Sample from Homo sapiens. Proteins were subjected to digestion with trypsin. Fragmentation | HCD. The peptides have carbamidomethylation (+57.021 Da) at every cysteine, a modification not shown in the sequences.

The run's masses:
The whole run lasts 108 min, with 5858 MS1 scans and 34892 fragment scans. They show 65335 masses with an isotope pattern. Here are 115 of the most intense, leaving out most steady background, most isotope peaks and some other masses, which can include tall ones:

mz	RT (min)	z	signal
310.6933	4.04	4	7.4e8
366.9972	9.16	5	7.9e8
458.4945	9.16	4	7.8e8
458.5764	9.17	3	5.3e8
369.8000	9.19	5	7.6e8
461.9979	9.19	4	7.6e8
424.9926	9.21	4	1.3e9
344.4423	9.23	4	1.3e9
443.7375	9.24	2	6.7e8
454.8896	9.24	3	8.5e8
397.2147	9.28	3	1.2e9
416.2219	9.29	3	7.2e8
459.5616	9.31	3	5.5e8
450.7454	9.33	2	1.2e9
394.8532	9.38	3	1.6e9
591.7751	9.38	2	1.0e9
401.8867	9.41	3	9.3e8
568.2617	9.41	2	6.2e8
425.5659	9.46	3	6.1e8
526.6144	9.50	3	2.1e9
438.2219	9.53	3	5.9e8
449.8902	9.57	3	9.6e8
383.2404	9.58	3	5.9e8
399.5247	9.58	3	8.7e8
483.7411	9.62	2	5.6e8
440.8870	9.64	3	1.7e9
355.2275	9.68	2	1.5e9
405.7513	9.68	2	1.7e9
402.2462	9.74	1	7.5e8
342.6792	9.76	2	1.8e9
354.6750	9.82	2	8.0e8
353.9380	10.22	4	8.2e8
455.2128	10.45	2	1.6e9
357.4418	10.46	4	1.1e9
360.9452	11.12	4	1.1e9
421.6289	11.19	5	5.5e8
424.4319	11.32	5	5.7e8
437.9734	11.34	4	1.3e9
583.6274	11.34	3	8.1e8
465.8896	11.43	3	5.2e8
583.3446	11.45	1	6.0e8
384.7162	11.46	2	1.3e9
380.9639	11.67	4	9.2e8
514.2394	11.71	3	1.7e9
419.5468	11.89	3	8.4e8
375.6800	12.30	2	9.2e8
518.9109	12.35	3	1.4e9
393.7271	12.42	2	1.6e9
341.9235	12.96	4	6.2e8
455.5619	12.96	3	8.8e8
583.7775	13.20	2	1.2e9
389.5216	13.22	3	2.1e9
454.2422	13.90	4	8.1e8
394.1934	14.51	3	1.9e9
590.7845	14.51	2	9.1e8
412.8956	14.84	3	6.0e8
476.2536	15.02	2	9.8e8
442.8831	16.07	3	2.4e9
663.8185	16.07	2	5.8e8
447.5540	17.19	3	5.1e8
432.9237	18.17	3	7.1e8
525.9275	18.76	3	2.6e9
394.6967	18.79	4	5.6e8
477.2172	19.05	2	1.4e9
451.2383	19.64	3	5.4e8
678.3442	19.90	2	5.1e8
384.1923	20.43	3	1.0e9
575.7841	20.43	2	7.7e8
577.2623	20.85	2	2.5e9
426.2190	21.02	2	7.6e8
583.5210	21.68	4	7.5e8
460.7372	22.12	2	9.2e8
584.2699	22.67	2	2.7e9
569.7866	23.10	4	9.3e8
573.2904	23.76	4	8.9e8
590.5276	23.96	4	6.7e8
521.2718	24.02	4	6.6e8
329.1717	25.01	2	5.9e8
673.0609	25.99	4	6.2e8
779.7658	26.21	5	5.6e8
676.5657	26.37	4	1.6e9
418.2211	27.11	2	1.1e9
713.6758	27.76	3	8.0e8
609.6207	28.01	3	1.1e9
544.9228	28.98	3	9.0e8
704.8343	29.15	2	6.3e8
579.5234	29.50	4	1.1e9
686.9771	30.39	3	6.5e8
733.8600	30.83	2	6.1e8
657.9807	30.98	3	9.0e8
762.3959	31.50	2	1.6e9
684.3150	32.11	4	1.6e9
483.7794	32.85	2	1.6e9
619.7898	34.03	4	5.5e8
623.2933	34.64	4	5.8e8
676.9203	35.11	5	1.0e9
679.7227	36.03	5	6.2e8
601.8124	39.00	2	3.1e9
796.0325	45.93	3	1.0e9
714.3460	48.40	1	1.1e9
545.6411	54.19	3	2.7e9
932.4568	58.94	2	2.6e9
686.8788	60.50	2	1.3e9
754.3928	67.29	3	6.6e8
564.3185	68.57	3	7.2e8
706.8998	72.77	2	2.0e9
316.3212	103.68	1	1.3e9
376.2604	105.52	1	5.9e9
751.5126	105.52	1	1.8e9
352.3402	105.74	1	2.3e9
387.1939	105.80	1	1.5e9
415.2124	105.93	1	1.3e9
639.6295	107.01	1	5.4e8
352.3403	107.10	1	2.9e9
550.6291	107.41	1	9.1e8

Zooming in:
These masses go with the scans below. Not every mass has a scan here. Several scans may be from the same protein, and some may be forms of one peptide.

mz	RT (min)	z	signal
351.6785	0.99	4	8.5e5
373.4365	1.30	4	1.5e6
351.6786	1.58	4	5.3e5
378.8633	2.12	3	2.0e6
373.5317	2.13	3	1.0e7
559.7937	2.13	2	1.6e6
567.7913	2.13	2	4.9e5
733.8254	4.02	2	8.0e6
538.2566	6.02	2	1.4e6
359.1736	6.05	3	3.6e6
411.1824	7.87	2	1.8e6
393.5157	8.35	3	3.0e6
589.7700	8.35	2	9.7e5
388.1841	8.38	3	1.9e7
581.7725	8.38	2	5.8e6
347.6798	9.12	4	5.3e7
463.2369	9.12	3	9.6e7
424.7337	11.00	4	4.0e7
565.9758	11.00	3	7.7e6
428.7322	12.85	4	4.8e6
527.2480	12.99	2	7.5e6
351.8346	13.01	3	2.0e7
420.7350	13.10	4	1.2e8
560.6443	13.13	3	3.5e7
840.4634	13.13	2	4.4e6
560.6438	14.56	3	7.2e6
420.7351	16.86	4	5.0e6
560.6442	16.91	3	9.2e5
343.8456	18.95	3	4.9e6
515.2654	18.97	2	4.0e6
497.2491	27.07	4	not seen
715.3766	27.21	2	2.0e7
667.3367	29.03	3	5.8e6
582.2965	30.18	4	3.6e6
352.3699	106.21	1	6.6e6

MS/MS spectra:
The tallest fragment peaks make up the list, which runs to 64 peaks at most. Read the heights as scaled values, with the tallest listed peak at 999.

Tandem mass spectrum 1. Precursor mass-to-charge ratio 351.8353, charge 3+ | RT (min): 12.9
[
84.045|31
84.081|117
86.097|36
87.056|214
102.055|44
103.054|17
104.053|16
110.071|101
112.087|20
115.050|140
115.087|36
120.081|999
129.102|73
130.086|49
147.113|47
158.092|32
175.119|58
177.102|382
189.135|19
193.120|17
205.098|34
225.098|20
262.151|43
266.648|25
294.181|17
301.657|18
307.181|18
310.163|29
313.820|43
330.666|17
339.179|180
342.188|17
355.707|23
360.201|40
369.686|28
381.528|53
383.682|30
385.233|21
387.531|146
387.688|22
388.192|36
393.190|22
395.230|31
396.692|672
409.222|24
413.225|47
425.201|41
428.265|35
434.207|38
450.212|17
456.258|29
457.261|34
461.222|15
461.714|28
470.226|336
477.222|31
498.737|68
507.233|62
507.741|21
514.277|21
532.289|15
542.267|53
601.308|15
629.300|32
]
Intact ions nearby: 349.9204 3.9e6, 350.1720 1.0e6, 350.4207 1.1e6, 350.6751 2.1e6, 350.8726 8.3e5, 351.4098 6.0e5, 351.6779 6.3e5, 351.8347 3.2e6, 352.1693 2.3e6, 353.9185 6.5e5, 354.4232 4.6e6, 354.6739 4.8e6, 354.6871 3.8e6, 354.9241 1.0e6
Assignments: a(2) (87.056), imm M (104.053), imm R-NH3 (112.087), b(2) (115.050), imm F (120.081), y(1)-NH3 (158.092), y(1) (175.119), int(GF-CO) (177.102), int(GF) (205.098), y(2) (262.151), y(8) 3+ (313.820), y(6)-NH3 2+ (330.666), y(6) 2+ (339.179), y(7)-H2O 2+ (387.688), y(3) (393.190), y(7) 2+ (396.692), y(4) (450.212), y(8)-H2O 2+ (461.222), y(8)-NH3 2+ (461.714), y(8) 2+ (470.226), y(9) 2+ (498.737), y(5) (507.233)
Suggested sequence: GGFDR(+14.02)GGMSR
Posterior probability: 0.99
Source protein: RNA-binding protein EWS (EWSR1, Q01844)

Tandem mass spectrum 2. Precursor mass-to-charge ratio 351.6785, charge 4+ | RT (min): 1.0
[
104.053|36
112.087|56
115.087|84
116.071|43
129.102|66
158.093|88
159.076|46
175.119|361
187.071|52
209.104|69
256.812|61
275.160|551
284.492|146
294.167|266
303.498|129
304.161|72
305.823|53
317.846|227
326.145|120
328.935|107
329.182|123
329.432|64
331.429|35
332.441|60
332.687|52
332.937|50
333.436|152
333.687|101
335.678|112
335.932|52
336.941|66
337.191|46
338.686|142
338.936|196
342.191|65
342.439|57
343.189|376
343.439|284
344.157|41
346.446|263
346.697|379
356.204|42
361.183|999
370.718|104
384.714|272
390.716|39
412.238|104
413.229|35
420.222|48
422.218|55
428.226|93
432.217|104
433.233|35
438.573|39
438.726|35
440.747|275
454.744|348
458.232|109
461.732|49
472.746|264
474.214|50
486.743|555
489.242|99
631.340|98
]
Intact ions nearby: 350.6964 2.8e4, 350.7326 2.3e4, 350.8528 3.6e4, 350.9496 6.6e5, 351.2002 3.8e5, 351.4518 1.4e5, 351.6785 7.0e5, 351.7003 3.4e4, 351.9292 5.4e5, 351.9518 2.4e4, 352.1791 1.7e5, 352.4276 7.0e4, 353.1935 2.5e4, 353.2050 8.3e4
Assignments: imm M (104.053), imm R-NH3 (112.087), y(1)-NH3 (158.093), y(1) (175.119), b(9) 3+ (256.812), y(2) (304.161), b(10) 3+ (305.823), p-CH4SO 4+ (335.678), p-CH4SO 4+ isotope (335.932), y(3)-NH3 (344.157), b(4) (356.204), y(3) (361.183), b(9) 2+ (384.714), b(5) (413.229), y(4) (432.217), b(10) 2+ (458.232), b(11) 2+ (486.743), y(5) (489.242)
Suggested sequence: GGR(+28.03)GGGR(+28.03)GGM(+15.99)GAGER
Posterior probability: 0.80
Also possible: something unlisted, 0.20
Source protein: a variant or close relative of RNA-binding protein EWS (EWSR1, Q01844), if the peptide is right

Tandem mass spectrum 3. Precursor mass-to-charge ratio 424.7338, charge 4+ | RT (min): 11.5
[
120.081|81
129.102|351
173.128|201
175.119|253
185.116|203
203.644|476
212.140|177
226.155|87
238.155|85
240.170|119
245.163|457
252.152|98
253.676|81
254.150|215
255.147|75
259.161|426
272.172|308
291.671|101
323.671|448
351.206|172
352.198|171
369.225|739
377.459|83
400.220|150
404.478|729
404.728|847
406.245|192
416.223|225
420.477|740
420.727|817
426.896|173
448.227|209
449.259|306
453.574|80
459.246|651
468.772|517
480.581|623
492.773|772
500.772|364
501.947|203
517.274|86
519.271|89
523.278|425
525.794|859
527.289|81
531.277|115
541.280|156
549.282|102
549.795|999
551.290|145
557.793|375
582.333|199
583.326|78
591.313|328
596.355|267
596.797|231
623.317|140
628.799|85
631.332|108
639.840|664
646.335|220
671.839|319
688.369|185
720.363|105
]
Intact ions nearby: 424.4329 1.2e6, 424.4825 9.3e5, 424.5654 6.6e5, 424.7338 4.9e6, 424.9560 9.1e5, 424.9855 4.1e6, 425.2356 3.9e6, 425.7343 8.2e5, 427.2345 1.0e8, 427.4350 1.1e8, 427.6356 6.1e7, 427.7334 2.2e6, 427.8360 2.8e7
Assignments: b(2) 2+ (129.102), y(1) (175.119), y(3) 2+ (185.116), b(4) 2+ (226.155), b(2)-NH3 (240.170), y(2)-NH3 (255.147), y(2) (272.172), y(3)-NH3 (352.198), y(3) (369.225), p-NH3 4+ (420.477), p-NH3 4+ isotope (420.727), y(12) 3+ (448.227), y(8) 2+ (449.259), y(13) 3+ (480.581), y(9) 2+ (492.773), y(14) 3+ (523.278), y(10)-NH3 2+ (541.280), y(10) 2+ (549.795), y(11)-CH4SO 2+ (591.313), y(6) (596.355), y(11) 2+ (623.317), y(12)-CH4SO 2+ (639.840), y(12) 2+ (671.839), y(13)-CH4SO 2+ (688.369), y(13) 2+ (720.363)
Suggested sequence: KKPPM(+15.99)NSMR(+14.02)GGLPPR
Posterior probability: 0.75
Also possible: KKPPMNSM(+15.99)R(+14.02)GGLPPR, 0.25
Source protein: RNA-binding protein EWS (EWSR1, Q01844)

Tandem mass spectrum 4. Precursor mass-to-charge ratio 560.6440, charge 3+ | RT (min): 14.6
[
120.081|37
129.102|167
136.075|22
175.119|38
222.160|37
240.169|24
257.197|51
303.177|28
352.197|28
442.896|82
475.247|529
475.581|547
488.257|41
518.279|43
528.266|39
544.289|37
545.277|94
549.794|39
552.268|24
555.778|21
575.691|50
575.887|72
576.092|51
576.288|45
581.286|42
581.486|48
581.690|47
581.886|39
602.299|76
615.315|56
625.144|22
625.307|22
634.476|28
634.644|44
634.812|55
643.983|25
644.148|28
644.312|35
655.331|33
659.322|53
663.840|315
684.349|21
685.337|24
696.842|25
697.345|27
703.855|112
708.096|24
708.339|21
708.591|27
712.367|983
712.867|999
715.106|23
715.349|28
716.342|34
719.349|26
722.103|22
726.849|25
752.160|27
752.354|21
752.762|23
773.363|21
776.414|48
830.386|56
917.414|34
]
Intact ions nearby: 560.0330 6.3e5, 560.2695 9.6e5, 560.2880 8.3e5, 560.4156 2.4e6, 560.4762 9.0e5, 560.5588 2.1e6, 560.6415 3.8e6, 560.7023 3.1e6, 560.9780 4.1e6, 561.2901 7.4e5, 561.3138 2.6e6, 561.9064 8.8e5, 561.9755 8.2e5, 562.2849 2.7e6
Assignments: b(2) 2+ (129.102), y(1) (175.119), b(2)-NH3 (240.169), b(2) (257.197), y(3)-NH3 (352.197), y(12) 3+ (442.896), y(13) 3+ (475.247), y(13) 3+ isotope (475.581), y(10) 2+ (549.794), y(11) 2+ (615.315), y(12)-NH3 2+ (655.331), y(12) 2+ (663.840), y(13)-NH3 2+ (703.855), y(13) 2+ (712.367), y(13) 2+ isotope (712.867), y(14) 2+ (776.414)
Suggested sequence: KKPPMNSMR(+14.02)GGLPPR
Posterior probability: 0.90
Source protein: RNA-binding protein EWS (EWSR1, Q01844)

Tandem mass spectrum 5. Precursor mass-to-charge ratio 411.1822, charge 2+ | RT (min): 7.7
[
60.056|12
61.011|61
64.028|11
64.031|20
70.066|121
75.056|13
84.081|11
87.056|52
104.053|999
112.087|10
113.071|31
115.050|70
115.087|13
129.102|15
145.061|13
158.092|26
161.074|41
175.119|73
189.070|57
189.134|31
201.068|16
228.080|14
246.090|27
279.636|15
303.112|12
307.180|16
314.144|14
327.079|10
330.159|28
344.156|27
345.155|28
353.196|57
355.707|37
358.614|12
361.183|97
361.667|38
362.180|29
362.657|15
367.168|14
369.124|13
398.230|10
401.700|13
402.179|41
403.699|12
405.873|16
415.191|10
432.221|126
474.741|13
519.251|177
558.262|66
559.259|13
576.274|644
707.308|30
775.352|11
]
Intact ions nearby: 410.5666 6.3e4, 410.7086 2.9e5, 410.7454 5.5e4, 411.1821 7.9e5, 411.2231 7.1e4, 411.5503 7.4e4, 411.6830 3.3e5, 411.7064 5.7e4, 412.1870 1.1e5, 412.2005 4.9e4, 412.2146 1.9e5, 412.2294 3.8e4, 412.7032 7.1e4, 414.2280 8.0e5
Assignments: a(2) (87.056), imm M (104.053), imm R-NH3 (112.087), b(2) (115.050), int(GS) (145.061), y(1)-NH3 (158.092), int(GM-CO) (161.074), y(1) (175.119), int(GM) (189.070), b(3)-H2O (228.080), b(3) (246.090), y(6)-H2O 2+ (279.636), b(4) (303.112), y(3)-NH3 (344.156), y(7)-H2O 2+ (345.155), y(3) (361.183), p-H2O 2+ (402.179), y(4)-NH3 (415.191), y(4) (432.221), y(5) (519.251), y(6)-H2O (558.262), y(6) (576.274), y(7) (707.308)
Suggested sequence: GGMGSAGER
Posterior probability: 0.99
Source protein: RNA-binding protein EWS (EWSR1, Q01844)

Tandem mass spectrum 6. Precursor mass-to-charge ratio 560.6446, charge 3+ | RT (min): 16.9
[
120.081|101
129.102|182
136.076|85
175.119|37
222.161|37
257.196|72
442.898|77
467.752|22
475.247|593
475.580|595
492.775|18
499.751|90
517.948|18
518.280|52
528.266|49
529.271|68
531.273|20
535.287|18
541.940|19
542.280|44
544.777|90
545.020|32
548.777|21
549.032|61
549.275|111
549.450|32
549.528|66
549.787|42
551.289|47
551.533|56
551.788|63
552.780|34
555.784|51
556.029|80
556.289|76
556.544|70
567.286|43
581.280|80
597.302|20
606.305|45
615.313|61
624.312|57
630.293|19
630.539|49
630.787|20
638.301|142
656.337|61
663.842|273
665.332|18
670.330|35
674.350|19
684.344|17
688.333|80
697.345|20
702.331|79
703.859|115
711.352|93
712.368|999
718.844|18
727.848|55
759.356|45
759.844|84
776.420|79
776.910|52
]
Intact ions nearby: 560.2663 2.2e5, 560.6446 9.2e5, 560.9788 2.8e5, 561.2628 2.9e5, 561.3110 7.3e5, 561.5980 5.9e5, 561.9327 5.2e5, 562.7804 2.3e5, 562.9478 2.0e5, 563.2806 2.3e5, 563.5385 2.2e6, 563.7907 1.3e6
The same precursor as scan 4, but 2 min later. Recurring here: that scan's y(1), y(10) 2+, y(11) 2+, y(12) 2+, y(12) 3+, y(13) 2+, y(13) 3+ and y(14) 2+.
Assignments: b(2) 2+ (129.102), y(1) (175.119), b(2) (257.196), y(12) 3+ (442.898), y(13) 3+ (475.247), y(13) 3+ isotope (475.580), y(9) 2+ (492.775), y(14) 3+ (517.948), y(10) 2+ (549.787), y(11)-H2O 2+ (606.305), y(11) 2+ (615.313), y(12) 2+ (663.842), y(13)-NH3 2+ (703.859), y(13) 2+ (712.368), y(14) 2+ (776.420)
Suggested sequence: KKPPMNSMR(+14.02)GGLPPR
Posterior probability: 0.98
Source protein: RNA-binding protein EWS (EWSR1, Q01844)

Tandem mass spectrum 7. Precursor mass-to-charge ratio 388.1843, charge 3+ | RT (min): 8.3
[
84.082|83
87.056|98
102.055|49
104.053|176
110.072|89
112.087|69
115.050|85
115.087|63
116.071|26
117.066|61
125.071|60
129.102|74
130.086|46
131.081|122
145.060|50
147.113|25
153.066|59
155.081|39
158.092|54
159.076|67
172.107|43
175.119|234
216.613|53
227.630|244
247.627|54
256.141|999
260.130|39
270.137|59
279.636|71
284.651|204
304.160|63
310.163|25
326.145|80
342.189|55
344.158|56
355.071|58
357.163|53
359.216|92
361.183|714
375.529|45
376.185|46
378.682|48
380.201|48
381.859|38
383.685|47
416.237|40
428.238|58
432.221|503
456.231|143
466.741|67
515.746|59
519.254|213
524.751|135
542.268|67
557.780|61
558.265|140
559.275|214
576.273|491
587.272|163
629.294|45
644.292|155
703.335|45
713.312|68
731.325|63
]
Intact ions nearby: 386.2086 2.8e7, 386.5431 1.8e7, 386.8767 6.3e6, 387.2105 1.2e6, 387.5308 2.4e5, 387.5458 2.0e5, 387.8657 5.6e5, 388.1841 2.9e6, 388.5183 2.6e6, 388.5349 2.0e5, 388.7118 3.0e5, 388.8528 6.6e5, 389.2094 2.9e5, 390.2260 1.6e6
Compared with scan 5, the neutral mass is about 341.18 Da heavier. The peaks in common include scan 5's b(2), y(1), y(3), y(4), y(5) and y(6). Moved by the same mass: that scan's b(3) to 587.272 (b(7) here), b(4) to 644.292 (b(8) here).
Assignments: a(2) (87.056), imm E (102.055), imm M (104.053), imm R-NH3 (112.087), b(2) (115.050), int(GS-CO) (117.066), int(SA-CO) (131.081), int(GS) (145.060), y(1)-NH3 (158.092), int(SA) (159.076), y(1) (175.119), y(4) 2+ (216.613), y(5) 2+ (260.130), y(6)-H2O 2+ (279.636), y(2) (304.160), b(4) (342.189), y(3)-NH3 (344.158), b(9)-H2O 2+ (357.163), y(3) (361.183), a(6) (428.238), y(4) (432.221), b(6) (456.231), y(11)-H2O 2+ (515.746), y(5) (519.254), y(11) 2+ (524.751), y(6)-H2O (558.265), a(7) (559.275), y(6) (576.273), b(7) (587.272), b(8) (644.292), a(9) (703.335), b(9)-H2O (713.312), b(9) (731.325)
Suggested sequence: GGGR(+14.02)GGMGSAGER
Posterior probability: 0.99
Source protein: RNA-binding protein EWS (EWSR1, Q01844)

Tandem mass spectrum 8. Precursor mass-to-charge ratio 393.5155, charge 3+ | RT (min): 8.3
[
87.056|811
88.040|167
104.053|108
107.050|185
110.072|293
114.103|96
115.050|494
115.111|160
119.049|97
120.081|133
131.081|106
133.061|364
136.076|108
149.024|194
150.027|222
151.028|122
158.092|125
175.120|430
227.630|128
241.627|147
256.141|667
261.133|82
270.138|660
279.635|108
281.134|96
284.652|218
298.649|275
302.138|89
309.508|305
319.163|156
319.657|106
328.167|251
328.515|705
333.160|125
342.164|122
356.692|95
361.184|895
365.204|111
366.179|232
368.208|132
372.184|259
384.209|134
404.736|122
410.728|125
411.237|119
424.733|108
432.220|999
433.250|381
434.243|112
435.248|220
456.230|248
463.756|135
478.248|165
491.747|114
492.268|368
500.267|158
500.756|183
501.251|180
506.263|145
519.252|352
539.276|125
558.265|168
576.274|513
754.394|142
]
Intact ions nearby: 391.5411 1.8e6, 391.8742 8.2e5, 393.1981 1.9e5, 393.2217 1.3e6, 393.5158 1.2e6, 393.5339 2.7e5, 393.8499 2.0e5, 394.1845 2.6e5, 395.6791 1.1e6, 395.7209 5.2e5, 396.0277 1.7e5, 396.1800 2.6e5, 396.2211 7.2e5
Against scan 7, this peptide measures about 15.99 Da heavier. The peaks in common include scan 7's b(2), b(6), y(1), y(3), y(4), y(5) and y(6).
Assignments: a(2) (87.056), imm M (104.053), b(2) (115.050), y(1)-NH3 (158.092), y(1) (175.120), y(6)-H2O 2+ (279.635), b(7) 2+ (302.138), y(3) (361.184), p-CH4SO 3+ (372.184), y(4) (432.220), b(6) (456.230), y(5) (519.252), y(6)-H2O (558.265), y(6) (576.274)
Suggested sequence: GGGR(+14.02)GGM(+15.99)GSAGER
Posterior probability: 0.99
Source protein: RNA-binding protein EWS (EWSR1, Q01844)

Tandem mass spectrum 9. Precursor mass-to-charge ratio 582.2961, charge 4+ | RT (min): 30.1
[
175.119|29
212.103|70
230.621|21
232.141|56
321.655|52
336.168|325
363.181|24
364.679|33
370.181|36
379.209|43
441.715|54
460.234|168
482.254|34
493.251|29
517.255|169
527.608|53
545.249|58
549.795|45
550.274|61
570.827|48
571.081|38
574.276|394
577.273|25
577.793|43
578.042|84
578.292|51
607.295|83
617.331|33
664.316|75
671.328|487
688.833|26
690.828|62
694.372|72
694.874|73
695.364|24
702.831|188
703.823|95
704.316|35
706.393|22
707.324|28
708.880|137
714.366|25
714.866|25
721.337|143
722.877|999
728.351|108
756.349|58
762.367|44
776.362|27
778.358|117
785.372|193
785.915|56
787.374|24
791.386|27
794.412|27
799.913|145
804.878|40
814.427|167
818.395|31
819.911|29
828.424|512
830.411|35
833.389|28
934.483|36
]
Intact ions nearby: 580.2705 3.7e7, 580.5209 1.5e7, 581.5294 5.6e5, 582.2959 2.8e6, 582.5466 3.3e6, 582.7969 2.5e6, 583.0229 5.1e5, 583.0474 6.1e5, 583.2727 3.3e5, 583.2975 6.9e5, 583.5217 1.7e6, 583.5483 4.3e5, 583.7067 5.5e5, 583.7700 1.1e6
Assignments: y(1) (175.119), int(GGP) (212.103), y(4) 2+ (230.621), y(2) (232.141), b(6) 2+ (321.655), y(7) 2+ (336.168), y(3) (363.181), y(8) 2+ (364.679), b(7) 2+ (370.181), y(10) 2+ (441.715), y(4) (460.234), b(15) 3+ (482.254), y(22) 4+ (493.251), y(5) (517.255), b(5) (545.249), y(6) (574.276), p-H2O 4+ (577.793), p-NH3 4+ (578.042), p-NH3 4+ isotope (578.292), b(12) 2+ (617.331), y(7) (671.328), b(14) 2+ (694.372), b(14) 2+ isotope (694.874), b(15)-NH3 2+ (714.366), b(15)-NH3 2+ isotope (714.866), b(15) 2+ (722.877), y(8) (728.351), y(9) (785.372), y(18) 2+ (794.412), b(17) 2+ (799.913), b(8)-H2O (818.395), b(18)-NH3 2+ (819.911), b(18) 2+ (828.424)
Suggested sequence: EGR(+14.02)GMPPPLR(+14.02)GGPGGPGGPGGPMGR
Posterior probability: 0.80
Also possible: something unlisted, 0.20
Source protein: RNA-binding protein EWS (EWSR1, Q01844), if the peptide is right

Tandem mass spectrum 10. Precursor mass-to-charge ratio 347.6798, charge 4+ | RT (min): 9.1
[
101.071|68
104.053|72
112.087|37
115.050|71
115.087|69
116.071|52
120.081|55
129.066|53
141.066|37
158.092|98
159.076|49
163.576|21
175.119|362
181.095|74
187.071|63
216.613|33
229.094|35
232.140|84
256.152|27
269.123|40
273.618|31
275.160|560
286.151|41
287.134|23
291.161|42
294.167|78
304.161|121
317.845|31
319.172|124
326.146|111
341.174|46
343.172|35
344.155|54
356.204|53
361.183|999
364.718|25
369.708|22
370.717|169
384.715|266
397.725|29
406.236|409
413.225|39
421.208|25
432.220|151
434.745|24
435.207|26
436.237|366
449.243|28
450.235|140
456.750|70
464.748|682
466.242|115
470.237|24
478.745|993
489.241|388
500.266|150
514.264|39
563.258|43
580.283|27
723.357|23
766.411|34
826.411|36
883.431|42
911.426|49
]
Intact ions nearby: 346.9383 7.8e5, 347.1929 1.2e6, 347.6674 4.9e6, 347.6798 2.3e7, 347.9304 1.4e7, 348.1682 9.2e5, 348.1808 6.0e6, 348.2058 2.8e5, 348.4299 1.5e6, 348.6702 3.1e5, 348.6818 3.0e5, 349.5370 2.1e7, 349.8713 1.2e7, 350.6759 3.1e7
Assignments: int(GA-CO) (101.071), imm M (104.053), imm R-NH3 (112.087), b(2) (115.050), int(GA) (129.066), y(1)-NH3 (158.092), int(GE-CO) (159.076), y(1) (175.119), y(3) 2+ (181.095), int(GE) (187.071), y(4) 2+ (216.613), y(2)-H2O (286.151), y(2)-NH3 (287.134), y(2) (304.161), y(3)-H2O (343.172), y(3)-NH3 (344.155), b(4) (356.204), y(3) (361.183), b(9) 2+ (384.715), b(5) (413.225), y(4) (432.220), b(10) 2+ (450.235), b(11) 2+ (478.745), y(5) (489.241), b(12) 2+ (514.264)
Suggested sequence: GGR(+28.03)GGGR(+28.03)GGMGAGER
Posterior probability: 0.85
Also possible: something unlisted, 0.15
Source protein: a variant or close relative of RNA-binding protein EWS (EWSR1, Q01844)

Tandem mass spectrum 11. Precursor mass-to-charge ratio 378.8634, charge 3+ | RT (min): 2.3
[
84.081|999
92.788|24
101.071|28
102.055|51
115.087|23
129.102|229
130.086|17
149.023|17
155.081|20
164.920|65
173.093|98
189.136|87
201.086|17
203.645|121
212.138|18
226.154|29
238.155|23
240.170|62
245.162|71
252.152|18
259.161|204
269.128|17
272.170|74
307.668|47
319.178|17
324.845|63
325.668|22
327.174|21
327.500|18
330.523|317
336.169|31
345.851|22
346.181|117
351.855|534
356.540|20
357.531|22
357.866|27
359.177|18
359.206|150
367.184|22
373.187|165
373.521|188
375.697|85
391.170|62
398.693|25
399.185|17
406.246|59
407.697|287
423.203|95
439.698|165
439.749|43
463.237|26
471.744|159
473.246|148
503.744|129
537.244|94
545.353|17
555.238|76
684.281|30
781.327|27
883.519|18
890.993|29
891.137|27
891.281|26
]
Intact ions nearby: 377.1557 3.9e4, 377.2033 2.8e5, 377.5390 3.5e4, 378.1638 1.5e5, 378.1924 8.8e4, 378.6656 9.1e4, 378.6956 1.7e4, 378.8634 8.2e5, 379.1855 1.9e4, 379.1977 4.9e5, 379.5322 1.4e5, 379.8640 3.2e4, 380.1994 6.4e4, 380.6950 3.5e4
Against scan 4, this peptide measures about 545.34 Da lighter. Recurring here: that scan's b(2) 2+. Moved by the same mass, divided by the ion's charge: scan 4's y(12) 2+ to 391.170 (y(6) 2+ here), y(13) 2+ to 439.698 (y(7) 2+ here), y(14) 2+ to 503.744 (y(8) 2+ here).
Assignments: imm K-NH3 (84.081), b(2) 2+ (129.102), y(1) (189.136), b(4) 2+ (226.154), b(2)-NH3 (240.170), y(4) 2+ (269.128), y(2)-CH4SO (272.170), y(2) (336.169), p-CH4SO 3+ (357.531), p-CH4SO 3+ isotope (357.866), y(3)-CH4SO (359.206), p-NH3 3+ (373.187), p-NH3 3+ isotope (373.521), y(6) 2+ (391.170), y(7)-CH4SO 2+ (407.697), y(3) (423.203), y(7) 2+ (439.698), y(8)-CH4SO 2+ (471.744), y(4)-CH4SO (473.246), y(8) 2+ (503.744), y(4) (537.244), y(5) (684.281), y(6) (781.327)
Suggested sequence: KKPPM(+15.99)NSM(+15.99)R(+14.02)
Posterior probability: 0.99
Source protein: RNA-binding protein EWS (EWSR1, Q01844)

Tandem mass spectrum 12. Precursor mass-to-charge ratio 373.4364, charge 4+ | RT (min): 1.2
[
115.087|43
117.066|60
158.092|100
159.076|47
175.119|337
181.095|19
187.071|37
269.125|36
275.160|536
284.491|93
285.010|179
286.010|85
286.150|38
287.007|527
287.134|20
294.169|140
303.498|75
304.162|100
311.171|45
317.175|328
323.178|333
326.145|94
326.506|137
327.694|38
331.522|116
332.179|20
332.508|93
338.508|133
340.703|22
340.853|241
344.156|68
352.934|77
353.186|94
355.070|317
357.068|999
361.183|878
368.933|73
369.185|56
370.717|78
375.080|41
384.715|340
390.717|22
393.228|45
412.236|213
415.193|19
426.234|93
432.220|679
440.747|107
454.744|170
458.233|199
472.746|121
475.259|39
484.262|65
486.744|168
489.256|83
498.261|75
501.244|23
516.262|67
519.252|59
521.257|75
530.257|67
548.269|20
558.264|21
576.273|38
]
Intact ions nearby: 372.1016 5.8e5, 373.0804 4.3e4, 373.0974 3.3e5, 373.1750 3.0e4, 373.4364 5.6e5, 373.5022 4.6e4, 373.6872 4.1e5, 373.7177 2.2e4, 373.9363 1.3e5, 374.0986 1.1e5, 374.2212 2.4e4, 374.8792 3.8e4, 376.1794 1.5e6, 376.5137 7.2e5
Against scan 8, this peptide measures about 312.19 Da heavier. Shared peaks include scan 8's y(1), y(3), y(4), y(5) and y(6). Shifted by that mass, divided by the ion's charge: that scan's b(7) 2+ to 458.233 (b(10) 2+ here).
Assignments: y(1)-NH3 (158.092), y(1) (175.119), y(3) 2+ (181.095), y(2)-H2O (286.150), y(2)-NH3 (287.134), y(2) (304.162), b(7) 2+ (327.694), y(3)-NH3 (344.156), y(3) (361.183), p-H2O 4+ (368.933), p-H2O 4+ isotope (369.185), b(9) 2+ (384.715), y(4)-NH3 (415.193), y(4) (432.220), b(10) 2+ (458.233), b(11) 2+ (486.744), y(5)-H2O (501.244), y(5) (519.252), b(12)-H2O 2+ (521.257), b(12) 2+ (530.257), y(6)-H2O (558.264), y(6) (576.273)
Suggested sequence: GGR(+28.03)GGGR(+28.03)GGM(+15.99)GSAGER
Posterior probability: 0.80
Also possible: something unlisted, 0.20
Source protein: RNA-binding protein EWS (EWSR1, Q01844), if the peptide is right

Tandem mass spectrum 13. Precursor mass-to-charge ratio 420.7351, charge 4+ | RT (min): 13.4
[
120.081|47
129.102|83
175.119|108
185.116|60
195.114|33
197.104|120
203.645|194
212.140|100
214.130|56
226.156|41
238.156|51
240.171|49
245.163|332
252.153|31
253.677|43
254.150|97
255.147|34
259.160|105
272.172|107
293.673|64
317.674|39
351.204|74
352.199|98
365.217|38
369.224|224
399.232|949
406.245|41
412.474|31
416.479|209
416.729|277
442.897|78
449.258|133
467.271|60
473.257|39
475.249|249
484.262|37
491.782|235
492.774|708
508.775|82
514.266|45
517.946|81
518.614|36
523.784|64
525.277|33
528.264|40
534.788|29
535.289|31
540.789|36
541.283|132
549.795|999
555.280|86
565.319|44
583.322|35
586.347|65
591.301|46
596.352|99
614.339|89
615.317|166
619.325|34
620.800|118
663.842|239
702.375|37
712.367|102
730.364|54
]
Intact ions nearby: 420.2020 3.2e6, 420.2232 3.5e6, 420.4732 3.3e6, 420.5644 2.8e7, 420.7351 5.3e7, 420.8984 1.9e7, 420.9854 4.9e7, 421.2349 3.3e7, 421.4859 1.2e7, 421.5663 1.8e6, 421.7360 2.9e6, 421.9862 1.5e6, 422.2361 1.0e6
The same neutral mass as scan 6, in a different charge state, but 4 min earlier. Shared peaks include that scan's y(9) 2+, y(10) 2+, y(11) 2+, y(12) 2+, y(12) 3+, y(13) 2+, y(13) 3+ and y(14) 3+.
Assignments: b(2) 2+ (129.102), y(1) (175.119), y(3) 2+ (185.116), int(PP) (195.114), b(4) 2+ (226.156), b(2)-NH3 (240.171), y(2)-NH3 (255.147), y(2) (272.172), y(3)-NH3 (352.199), int(GLPP) (365.217), y(3) (369.224), p-NH3 4+ (416.479), p-NH3 4+ isotope (416.729), y(12) 3+ (442.897), y(8) 2+ (449.258), y(13) 3+ (475.249), y(9)-NH3 2+ (484.262), y(9) 2+ (492.774), y(14) 3+ (517.946), y(10)-H2O 2+ (540.789), y(10)-NH3 2+ (541.283), y(10) 2+ (549.795), b(5)-NH3 (565.319), b(11)-NH3 2+ (591.301), y(6) (596.352), y(11) 2+ (615.317), y(12) 2+ (663.842), y(13) 2+ (712.367)
Suggested sequence: KKPPMNSMR(+14.02)GGLPPR
Posterior probability: 0.99
Source protein: RNA-binding protein EWS (EWSR1, Q01844)

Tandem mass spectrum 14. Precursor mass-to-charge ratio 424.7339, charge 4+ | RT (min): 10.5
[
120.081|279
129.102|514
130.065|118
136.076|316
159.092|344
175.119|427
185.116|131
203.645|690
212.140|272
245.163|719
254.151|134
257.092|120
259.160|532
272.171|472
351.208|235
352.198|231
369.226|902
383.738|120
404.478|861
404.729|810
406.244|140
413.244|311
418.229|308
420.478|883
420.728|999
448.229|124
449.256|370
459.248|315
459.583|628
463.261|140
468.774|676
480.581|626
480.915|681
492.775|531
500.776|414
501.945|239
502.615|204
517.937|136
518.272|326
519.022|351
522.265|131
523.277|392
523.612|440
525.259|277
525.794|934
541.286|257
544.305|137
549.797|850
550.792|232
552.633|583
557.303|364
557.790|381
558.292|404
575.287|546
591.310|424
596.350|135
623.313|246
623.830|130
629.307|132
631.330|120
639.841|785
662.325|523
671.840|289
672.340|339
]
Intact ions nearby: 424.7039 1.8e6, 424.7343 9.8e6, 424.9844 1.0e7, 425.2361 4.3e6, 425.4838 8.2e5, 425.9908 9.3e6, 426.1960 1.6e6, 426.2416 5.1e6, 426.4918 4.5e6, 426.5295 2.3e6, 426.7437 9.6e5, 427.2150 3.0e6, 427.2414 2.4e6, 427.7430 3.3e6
Relative to scan 6, the neutral mass is about 15.99 Da heavier. Recurring here: that scan's b(2) 2+, y(1), y(9) 2+ and y(10) 2+. Shifted by that mass, divided by the ion's charge: scan 6's y(11) 2+ to 623.313, y(12) 2+ to 671.840, y(12) 3+ to 448.229, y(13) 3+ to 480.581, y(14) 3+ to 523.277.
Assignments: b(2) 2+ (129.102), y(1) (175.119), y(3) 2+ (185.116), y(2) (272.171), y(3)-NH3 (352.198), y(3) (369.226), y(7) 2+ (383.738), p-NH3 4+ (420.478), p-NH3 4+ isotope (420.728), y(12) 3+ (448.229), y(8) 2+ (449.256), y(13) 3+ (480.581), y(13) 3+ isotope (480.915), y(9) 2+ (492.775), y(14) 3+ (523.277), y(14) 3+ isotope (523.612), y(10)-NH3 2+ (541.286), y(10) 2+ (549.797), b(9) 2+ (550.792), y(11)-CH4SO 2+ (591.310), y(6) (596.350), y(11) 2+ (623.313), y(12)-CH4SO 2+ (639.841), y(12) 2+ (671.840), y(12) 2+ isotope (672.340)
Suggested sequence: KKPPM(+15.99)NSMR(+14.02)GGLPPR
Posterior probability: 0.85
Also possible: KKPPMNSM(+15.99)R(+14.02)GGLPPR, 0.10
Source protein: RNA-binding protein EWS (EWSR1, Q01844)

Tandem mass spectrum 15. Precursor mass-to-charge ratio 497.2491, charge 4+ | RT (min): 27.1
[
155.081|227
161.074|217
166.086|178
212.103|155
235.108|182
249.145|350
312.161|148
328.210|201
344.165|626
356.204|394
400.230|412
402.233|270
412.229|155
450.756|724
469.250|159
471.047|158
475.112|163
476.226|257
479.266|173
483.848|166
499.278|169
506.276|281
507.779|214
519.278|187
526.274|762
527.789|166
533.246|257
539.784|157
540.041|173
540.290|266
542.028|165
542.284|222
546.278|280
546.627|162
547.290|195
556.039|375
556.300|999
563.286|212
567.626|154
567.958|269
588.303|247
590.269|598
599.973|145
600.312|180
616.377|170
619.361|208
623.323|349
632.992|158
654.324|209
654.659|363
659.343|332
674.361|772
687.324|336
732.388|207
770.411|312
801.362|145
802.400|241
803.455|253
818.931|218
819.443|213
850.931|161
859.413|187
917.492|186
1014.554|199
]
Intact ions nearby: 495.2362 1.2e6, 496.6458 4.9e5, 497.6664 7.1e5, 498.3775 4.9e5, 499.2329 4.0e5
Assignments: a(2) (161.074), y(7) 2+ (344.165), y(4)-CH4SO (412.229), y(5)-CH4SO (469.250), y(4) (476.226), y(6)-CH4SO (526.274), y(5) (533.246), y(19) 3+ (567.626), y(19) 3+ isotope (567.958), y(6) (590.269), y(20) 3+ (599.973), y(20) 3+ isotope (600.312), y(7)-CH4SO (623.323), y(7) (687.324), y(18)-CH4SO 2+ (770.411), y(9) (801.362), y(18) 2+ (802.400), y(19)-CH4SO 2+ (818.931), y(19) 2+ (850.931)
Suggested sequence: GMPPPLR(+14.02)GGPGGPGGPGGPM(+15.99)GR
Posterior probability: 0.90
Source protein: RNA-binding protein EWS (EWSR1, Q01844)

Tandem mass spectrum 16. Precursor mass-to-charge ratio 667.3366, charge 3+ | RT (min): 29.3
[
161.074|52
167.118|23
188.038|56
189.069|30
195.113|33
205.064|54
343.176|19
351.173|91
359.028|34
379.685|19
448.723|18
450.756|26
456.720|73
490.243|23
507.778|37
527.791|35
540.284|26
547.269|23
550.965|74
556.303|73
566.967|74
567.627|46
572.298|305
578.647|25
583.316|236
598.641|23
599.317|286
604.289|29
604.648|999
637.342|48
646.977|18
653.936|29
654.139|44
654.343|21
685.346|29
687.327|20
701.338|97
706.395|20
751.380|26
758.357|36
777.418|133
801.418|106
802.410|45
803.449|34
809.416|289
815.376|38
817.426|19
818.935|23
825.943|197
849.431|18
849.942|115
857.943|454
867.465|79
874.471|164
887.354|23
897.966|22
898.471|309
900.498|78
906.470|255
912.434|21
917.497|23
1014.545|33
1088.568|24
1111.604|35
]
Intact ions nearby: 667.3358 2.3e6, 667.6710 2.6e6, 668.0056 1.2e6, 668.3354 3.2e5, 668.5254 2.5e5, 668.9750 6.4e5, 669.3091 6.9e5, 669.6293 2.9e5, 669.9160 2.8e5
Assignments: a(2) (161.074), b(2) (189.069), y(7) 2+ (351.173), y(8) 2+ (379.685), y(10) 2+ (456.720), y(4) (490.243), y(6)-CH4SO (540.284), y(5) (547.269), y(19) 3+ (572.298), y(6) (604.289), y(20) 3+ (604.648), y(7)-CH4SO (637.342), y(7) (701.338), y(9)-CH4SO (751.380), y(8) (758.357), y(18)-CH4SO 2+ (777.418), y(18) 2+ (809.416), y(9) (815.376), y(19)-CH4SO 2+ (825.943), y(19)-NH3 2+ (849.431), y(19) 2+ (857.943), y(20)-CH4SO 2+ (874.471), y(20) 2+ (906.470), y(10) (912.434), b(12) (1088.568)
Suggested sequence: GMPPPLR(+14.02)GGPGGPGGPGGPM(+15.99)GR(+14.02)
Posterior probability: 0.35
Also possible: something unlisted, 0.65
Source protein: RNA-binding protein EWS (EWSR1, Q01844), if the peptide is right

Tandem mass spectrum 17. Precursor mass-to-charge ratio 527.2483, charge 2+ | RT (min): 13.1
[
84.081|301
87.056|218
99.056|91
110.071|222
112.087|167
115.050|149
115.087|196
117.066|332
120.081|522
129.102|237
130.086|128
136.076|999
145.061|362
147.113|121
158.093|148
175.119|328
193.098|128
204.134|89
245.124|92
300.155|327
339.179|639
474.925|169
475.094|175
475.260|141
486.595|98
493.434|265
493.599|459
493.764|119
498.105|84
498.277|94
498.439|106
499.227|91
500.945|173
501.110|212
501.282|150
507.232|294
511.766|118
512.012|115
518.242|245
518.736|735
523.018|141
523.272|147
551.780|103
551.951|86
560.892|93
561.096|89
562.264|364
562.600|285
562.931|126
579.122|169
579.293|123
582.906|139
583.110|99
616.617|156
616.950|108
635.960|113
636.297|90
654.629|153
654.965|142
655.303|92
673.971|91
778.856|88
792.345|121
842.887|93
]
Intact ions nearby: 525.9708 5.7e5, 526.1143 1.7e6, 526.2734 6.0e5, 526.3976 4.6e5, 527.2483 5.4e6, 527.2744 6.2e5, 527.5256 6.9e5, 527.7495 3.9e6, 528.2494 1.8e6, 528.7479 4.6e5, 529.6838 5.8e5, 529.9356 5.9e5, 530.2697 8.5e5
The same neutral mass as scan 1, at another charge and at about the same time. Recurring here: scan 1's b(2), y(1), y(5) and y(6) 2+.
Assignments: a(2) (87.056), imm R-NH3 (112.087), b(2) (115.050), imm F (120.081), y(1)-NH3 (158.093), y(1) (175.119), y(2)-NH3 (245.124), y(6) 2+ (339.179), y(5) (507.232), p-H2O 2+ (518.242), p-NH3 2+ (518.736), b(8) (792.345)
Suggested sequence: GGFDR(+14.02)GGMSR
Posterior probability: 0.98
Source protein: RNA-binding protein EWS (EWSR1, Q01844)

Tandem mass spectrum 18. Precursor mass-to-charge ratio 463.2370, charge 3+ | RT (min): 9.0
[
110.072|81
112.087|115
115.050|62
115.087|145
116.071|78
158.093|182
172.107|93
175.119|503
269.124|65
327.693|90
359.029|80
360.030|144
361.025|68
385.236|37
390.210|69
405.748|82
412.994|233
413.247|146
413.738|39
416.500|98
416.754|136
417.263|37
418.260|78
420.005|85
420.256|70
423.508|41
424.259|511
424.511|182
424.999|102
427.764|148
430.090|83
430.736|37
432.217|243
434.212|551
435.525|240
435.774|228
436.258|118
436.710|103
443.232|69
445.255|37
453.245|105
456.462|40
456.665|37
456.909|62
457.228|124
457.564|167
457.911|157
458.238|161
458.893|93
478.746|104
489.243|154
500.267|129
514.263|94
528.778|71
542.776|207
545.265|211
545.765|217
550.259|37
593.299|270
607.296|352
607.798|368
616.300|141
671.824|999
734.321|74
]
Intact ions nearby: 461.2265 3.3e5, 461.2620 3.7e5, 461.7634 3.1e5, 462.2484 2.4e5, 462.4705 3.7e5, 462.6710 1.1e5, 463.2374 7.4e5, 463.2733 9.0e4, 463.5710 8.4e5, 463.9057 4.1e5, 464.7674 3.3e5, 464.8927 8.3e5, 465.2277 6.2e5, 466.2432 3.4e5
Same neutral mass as scan 10, in a different charge state and at about the same time. Recurring here: scan 10's b(2), b(11) 2+, b(12) 2+, y(1), y(4) and y(5).
Assignments: imm R-NH3 (112.087), b(2) (115.050), y(1)-NH3 (158.093), y(1) (175.119), b(7) 2+ (327.693), y(4) (432.217), p-NH3 3+ (457.564), b(11) 2+ (478.746), y(5) (489.243), b(12) 2+ (514.263), b(13) 2+ (542.776), y(12) 2+ (545.265), y(12) 2+ isotope (545.765), b(14) 2+ (607.296), b(14) 2+ isotope (607.798), y(8) (734.321)
Suggested sequence: GGR(+28.03)GGGR(+28.03)GGMGAGER
Posterior probability: 0.85
Also possible: something unlisted, 0.15
Source protein: a variant or close relative of RNA-binding protein EWS (EWSR1, Q01844)

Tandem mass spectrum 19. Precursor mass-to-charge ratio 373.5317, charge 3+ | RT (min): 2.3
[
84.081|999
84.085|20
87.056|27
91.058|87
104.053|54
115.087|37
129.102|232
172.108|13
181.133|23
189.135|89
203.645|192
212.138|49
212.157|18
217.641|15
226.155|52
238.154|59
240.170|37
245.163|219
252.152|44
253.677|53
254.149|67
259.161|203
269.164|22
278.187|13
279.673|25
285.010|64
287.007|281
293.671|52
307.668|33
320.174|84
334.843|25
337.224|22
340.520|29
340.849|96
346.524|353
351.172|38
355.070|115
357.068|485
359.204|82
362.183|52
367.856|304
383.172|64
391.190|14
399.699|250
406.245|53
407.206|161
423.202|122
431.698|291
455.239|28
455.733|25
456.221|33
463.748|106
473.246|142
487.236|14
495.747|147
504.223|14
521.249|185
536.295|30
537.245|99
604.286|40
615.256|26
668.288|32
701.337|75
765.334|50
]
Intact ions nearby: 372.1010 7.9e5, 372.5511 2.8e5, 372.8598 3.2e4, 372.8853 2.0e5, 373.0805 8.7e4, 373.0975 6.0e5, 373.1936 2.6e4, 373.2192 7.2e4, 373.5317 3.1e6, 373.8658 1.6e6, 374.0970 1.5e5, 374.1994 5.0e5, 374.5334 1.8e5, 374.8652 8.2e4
Compared with scan 11, the neutral mass is about 16.00 Da lighter. Shared peaks include scan 11's b(2) 2+, b(4) 2+ and y(1). Moved by the same mass: that scan's y(2) to 320.174, y(3) to 407.206, y(4) to 521.249, y(5) to 668.288, y(6) to 765.334.
Assignments: imm K-NH3 (84.081), imm N (87.056), imm M (104.053), b(2) 2+ (129.102), y(1)-NH3 (172.108), y(1) (189.135), b(4)-NH3 2+ (217.641), b(4) 2+ (226.155), b(2)-NH3 (240.170), y(2) (320.174), b(3)-NH3 (337.224), y(6)-CH4SO 2+ (351.172), p-NH3 3+ (367.856), y(6) 2+ (383.172), y(7)-CH4SO 2+ (399.699), y(3) (407.206), y(7) 2+ (431.698), y(8)-CH4SO 2+ (463.748), y(8)-NH3 2+ (487.236), y(8) 2+ (495.747), y(4)-NH3 (504.223), y(4) (521.249), y(5)-CH4SO (604.286), y(5) (668.288), y(6)-CH4SO (701.337), y(6) (765.334)
Suggested sequence: KKPPM(+15.99)NSMR(+14.02)
Posterior probability: 0.98
Source protein: RNA-binding protein EWS (EWSR1, Q01844)

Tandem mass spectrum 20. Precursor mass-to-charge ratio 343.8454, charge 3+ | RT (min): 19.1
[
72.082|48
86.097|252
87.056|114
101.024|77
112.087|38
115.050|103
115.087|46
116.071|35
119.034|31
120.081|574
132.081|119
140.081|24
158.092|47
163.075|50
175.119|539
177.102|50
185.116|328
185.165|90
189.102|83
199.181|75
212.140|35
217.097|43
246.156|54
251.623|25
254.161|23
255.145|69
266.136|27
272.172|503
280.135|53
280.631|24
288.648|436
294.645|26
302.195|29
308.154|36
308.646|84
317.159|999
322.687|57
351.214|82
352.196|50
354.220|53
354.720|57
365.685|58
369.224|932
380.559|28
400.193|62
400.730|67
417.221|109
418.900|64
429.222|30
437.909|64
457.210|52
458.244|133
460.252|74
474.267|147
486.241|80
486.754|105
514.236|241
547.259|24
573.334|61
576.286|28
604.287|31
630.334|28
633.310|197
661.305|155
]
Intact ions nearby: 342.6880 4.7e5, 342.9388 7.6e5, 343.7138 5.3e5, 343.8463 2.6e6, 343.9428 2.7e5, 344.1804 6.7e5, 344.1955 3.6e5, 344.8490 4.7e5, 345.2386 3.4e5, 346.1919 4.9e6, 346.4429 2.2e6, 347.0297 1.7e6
Assignments: a(2) (87.056), imm R-NH3 (112.087), b(2) (115.050), imm F (120.081), y(1)-NH3 (158.092), y(1) (175.119), y(3) 2+ (185.116), y(2)-H2O (254.161), y(2)-NH3 (255.145), y(2) (272.172), y(3)-H2O (351.214), y(3)-NH3 (352.196), y(3) (369.224), b(4) (400.193), y(7) 2+ (400.730), a(5) (429.222), b(5) (457.210), y(8) 2+ (458.244), a(6) (486.241), y(9) 2+ (486.754), b(6) (514.236), y(6) (630.334), a(7) (633.310), b(7) (661.305)
Suggested sequence: GGDR(+14.02)GGFPPR
Posterior probability: 0.99
Source protein: RNA-binding protein EWS (EWSR1, Q01844)

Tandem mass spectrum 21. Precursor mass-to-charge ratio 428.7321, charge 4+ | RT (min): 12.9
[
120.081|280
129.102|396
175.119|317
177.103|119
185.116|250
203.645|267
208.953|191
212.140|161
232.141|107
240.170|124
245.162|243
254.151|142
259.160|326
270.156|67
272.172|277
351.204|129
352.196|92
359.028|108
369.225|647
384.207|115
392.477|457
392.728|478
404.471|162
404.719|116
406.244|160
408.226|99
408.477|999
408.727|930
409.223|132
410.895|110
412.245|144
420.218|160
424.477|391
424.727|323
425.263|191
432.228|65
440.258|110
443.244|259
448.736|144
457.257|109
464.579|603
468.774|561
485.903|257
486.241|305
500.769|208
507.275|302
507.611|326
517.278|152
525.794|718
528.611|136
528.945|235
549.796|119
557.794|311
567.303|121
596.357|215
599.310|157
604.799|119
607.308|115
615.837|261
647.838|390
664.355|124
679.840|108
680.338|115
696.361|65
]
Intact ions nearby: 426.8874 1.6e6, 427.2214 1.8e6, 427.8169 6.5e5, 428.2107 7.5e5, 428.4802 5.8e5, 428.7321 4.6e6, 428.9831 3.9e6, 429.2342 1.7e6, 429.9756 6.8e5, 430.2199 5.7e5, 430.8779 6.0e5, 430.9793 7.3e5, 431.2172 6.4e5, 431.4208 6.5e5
Relative to scan 14, the neutral mass is about 15.99 Da heavier. Shared peaks include scan 14's b(2) 2+, y(1), y(2), y(3), y(3) 2+ and y(6). Shifted by that mass, divided by the ion's charge: that scan's y(8) 2+ to 457.257, y(9) 2+ to 500.769, y(10) 2+ to 557.794, y(12) 2+ to 679.840, y(14) 3+ to 528.611.
Assignments: b(2) 2+ (129.102), y(1) (175.119), y(3) 2+ (185.116), b(2)-NH3 (240.170), y(2) (272.172), y(3)-NH3 (352.196), y(3) (369.225), p-NH3 4+ (424.477), p-NH3 4+ isotope (424.727), y(8) 2+ (457.257), y(9)-CH4SO 2+ (468.774), y(9) 2+ (500.769), y(10)-CH4SO 2+ (525.794), y(14) 3+ (528.611), y(14) 3+ isotope (528.945), y(10) 2+ (557.794), y(6) (596.357), y(12)-CH4SO 2+ (647.838), y(12) 2+ (679.840), y(12) 2+ isotope (680.338)
Suggested sequence: KKPPM(+15.99)NSM(+15.99)R(+14.02)GGLPPR
Posterior probability: 0.99
Source protein: RNA-binding protein EWS (EWSR1, Q01844)

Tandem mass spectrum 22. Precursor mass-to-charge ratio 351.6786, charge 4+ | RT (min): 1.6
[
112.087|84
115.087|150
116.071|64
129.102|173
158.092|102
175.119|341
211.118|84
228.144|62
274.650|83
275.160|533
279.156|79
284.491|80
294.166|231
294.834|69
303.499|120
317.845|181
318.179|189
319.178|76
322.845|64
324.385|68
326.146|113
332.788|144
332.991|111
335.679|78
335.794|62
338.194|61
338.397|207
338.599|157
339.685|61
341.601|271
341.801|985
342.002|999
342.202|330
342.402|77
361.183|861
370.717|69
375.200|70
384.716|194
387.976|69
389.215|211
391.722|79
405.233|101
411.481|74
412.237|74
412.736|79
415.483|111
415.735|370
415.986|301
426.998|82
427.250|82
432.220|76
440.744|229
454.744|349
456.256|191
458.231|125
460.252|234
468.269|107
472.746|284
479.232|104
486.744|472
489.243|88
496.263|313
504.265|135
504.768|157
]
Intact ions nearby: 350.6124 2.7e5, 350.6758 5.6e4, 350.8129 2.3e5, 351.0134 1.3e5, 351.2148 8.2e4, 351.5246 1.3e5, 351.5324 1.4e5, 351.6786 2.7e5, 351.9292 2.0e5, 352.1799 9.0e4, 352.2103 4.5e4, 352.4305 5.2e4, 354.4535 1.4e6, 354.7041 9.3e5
Assignments: imm R-NH3 (112.087), y(1)-NH3 (158.092), y(1) (175.119), b(7)-NH3 2+ (319.178), p-CH4SO 4+ (335.679), b(4)-H2O (338.194), y(3) (361.183), b(9) 2+ (384.716), y(4) (432.220), b(10) 2+ (458.231), b(11) 2+ (486.744), y(5) (489.243)
Suggested sequence: GGR(+28.03)GGGR(+28.03)GGM(+15.99)GAGER
Posterior probability: 0.35
Also possible: something unlisted, 0.65
Source protein: a variant or close relative of RNA-binding protein EWS (EWSR1, Q01844), if the peptide is right

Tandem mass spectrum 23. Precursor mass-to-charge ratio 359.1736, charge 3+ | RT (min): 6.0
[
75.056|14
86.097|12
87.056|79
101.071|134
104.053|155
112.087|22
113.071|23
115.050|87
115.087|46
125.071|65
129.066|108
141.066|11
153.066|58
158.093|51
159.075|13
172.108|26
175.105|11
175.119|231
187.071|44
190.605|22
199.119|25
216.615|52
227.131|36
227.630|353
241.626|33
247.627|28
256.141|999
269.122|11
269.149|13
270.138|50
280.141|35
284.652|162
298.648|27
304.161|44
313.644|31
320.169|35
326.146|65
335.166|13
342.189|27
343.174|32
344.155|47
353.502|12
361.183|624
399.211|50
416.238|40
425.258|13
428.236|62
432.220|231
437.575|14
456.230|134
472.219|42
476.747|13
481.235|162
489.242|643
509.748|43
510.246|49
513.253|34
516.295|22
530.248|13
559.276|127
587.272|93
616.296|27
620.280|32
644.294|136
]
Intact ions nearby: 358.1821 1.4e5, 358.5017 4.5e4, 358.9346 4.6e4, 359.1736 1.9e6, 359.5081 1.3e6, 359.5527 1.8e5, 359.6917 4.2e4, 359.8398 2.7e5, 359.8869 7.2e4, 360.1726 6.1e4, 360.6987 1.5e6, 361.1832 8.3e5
Compared with scan 18, this peptide measures about 312.19 Da lighter. Shared peaks include scan 18's b(2), y(1), y(4) and y(5).
Assignments: a(2) (87.056), int(GA-CO) (101.071), imm M (104.053), imm R-NH3 (112.087), b(2) (115.050), int(GA) (129.066), y(1)-NH3 (158.093), int(GE-CO) (159.075), y(1) (175.119), int(GE) (187.071), y(4) 2+ (216.615), y(2) (304.161), b(8)-H2O 2+ (313.644), b(4) (342.189), y(3)-H2O (343.174), y(3)-NH3 (344.155), p-NH3 3+ (353.502), y(3) (361.183), b(5) (399.211), a(6) (428.236), y(4) (432.220), b(6) (456.230), y(5)-NH3 (472.219), y(10) 2+ (481.235), y(5) (489.242), y(11) 2+ (509.748), y(11) 2+ isotope (510.246), a(7) (559.276), b(7) (587.272), a(8) (616.296), y(6) (620.280), b(8) (644.294)
Suggested sequence: GGGR(+14.02)GGMGAGER
Posterior probability: 0.99
Source protein: a variant or close relative of RNA-binding protein EWS (EWSR1, Q01844)

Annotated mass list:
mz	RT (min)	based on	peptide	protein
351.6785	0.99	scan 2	GGR(+28.03)GGGR(+28.03)GGM(+15.99)GAGER (uncertain)	a variant or close relative of EWSR1, if the peptide is right
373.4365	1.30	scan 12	GGR(+28.03)GGGR(+28.03)GGM(+15.99)GSAGER (uncertain)	EWSR1, if the peptide is right
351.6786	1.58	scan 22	GGR(+28.03)GGGR(+28.03)GGM(+15.99)GAGER (only a guess)	a variant or close relative of EWSR1, if the peptide is right
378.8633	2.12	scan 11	KKPPM(+15.99)NSM(+15.99)R(+14.02)	EWSR1
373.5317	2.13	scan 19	KKPPM(+15.99)NSMR(+14.02)	EWSR1
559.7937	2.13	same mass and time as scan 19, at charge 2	KKPPM(+15.99)NSMR(+14.02)	EWSR1
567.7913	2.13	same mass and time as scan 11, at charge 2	KKPPM(+15.99)NSM(+15.99)R(+14.02)	EWSR1
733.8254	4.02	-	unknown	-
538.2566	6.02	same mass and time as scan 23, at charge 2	GGGR(+14.02)GGMGAGER	a variant or close relative of EWSR1
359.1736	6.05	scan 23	GGGR(+14.02)GGMGAGER	a variant or close relative of EWSR1
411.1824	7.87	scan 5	GGMGSAGER	EWSR1
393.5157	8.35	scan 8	GGGR(+14.02)GGM(+15.99)GSAGER	EWSR1
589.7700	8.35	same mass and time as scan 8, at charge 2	GGGR(+14.02)GGM(+15.99)GSAGER	EWSR1
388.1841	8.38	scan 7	GGGR(+14.02)GGMGSAGER	EWSR1
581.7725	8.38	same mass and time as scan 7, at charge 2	GGGR(+14.02)GGMGSAGER	EWSR1
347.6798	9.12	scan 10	GGR(+28.03)GGGR(+28.03)GGMGAGER	a variant or close relative of EWSR1
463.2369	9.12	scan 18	GGR(+28.03)GGGR(+28.03)GGMGAGER	a variant or close relative of EWSR1
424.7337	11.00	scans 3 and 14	KKPPM(+15.99)NSMR(+14.02)GGLPPR (site uncertain)	EWSR1
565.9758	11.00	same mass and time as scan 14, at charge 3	KKPPM(+15.99)NSMR(+14.02)GGLPPR (site uncertain)	EWSR1
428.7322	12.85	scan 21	KKPPM(+15.99)NSM(+15.99)R(+14.02)GGLPPR	EWSR1
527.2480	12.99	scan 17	GGFDR(+14.02)GGMSR	EWSR1
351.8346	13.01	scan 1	GGFDR(+14.02)GGMSR	EWSR1
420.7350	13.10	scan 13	KKPPMNSMR(+14.02)GGLPPR	EWSR1
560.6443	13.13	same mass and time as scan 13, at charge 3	KKPPMNSMR(+14.02)GGLPPR	EWSR1
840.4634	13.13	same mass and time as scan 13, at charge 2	KKPPMNSMR(+14.02)GGLPPR	EWSR1
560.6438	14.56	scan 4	KKPPMNSMR(+14.02)GGLPPR	EWSR1
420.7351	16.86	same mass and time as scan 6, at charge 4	KKPPMNSMR(+14.02)GGLPPR	EWSR1
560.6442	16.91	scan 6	KKPPMNSMR(+14.02)GGLPPR	EWSR1
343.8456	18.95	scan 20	GGDR(+14.02)GGFPPR	EWSR1
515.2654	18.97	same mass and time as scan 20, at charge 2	GGDR(+14.02)GGFPPR	EWSR1
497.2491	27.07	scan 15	GMPPPLR(+14.02)GGPGGPGGPGGPM(+15.99)GR	EWSR1
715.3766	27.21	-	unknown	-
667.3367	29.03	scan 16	GMPPPLR(+14.02)GGPGGPGGPGGPM(+15.99)GR(+14.02) (only a guess)	EWSR1, if the peptide is right
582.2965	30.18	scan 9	EGR(+14.02)GMPPPLR(+14.02)GGPGGPGGPGGPMGR (uncertain)	EWSR1, if the peptide is right
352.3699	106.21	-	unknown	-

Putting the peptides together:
- Scans 1, 3, 4, 5, 6, 7, 8, 10, 11, 13, 14, 15, 17, 18, 19, 20, 21 and 23: 9 peptides of RNA-binding protein EWS (EWSR1, Q01844) or of its close relatives. Scans 2, 9, 12, 16 and 22 may belong here too.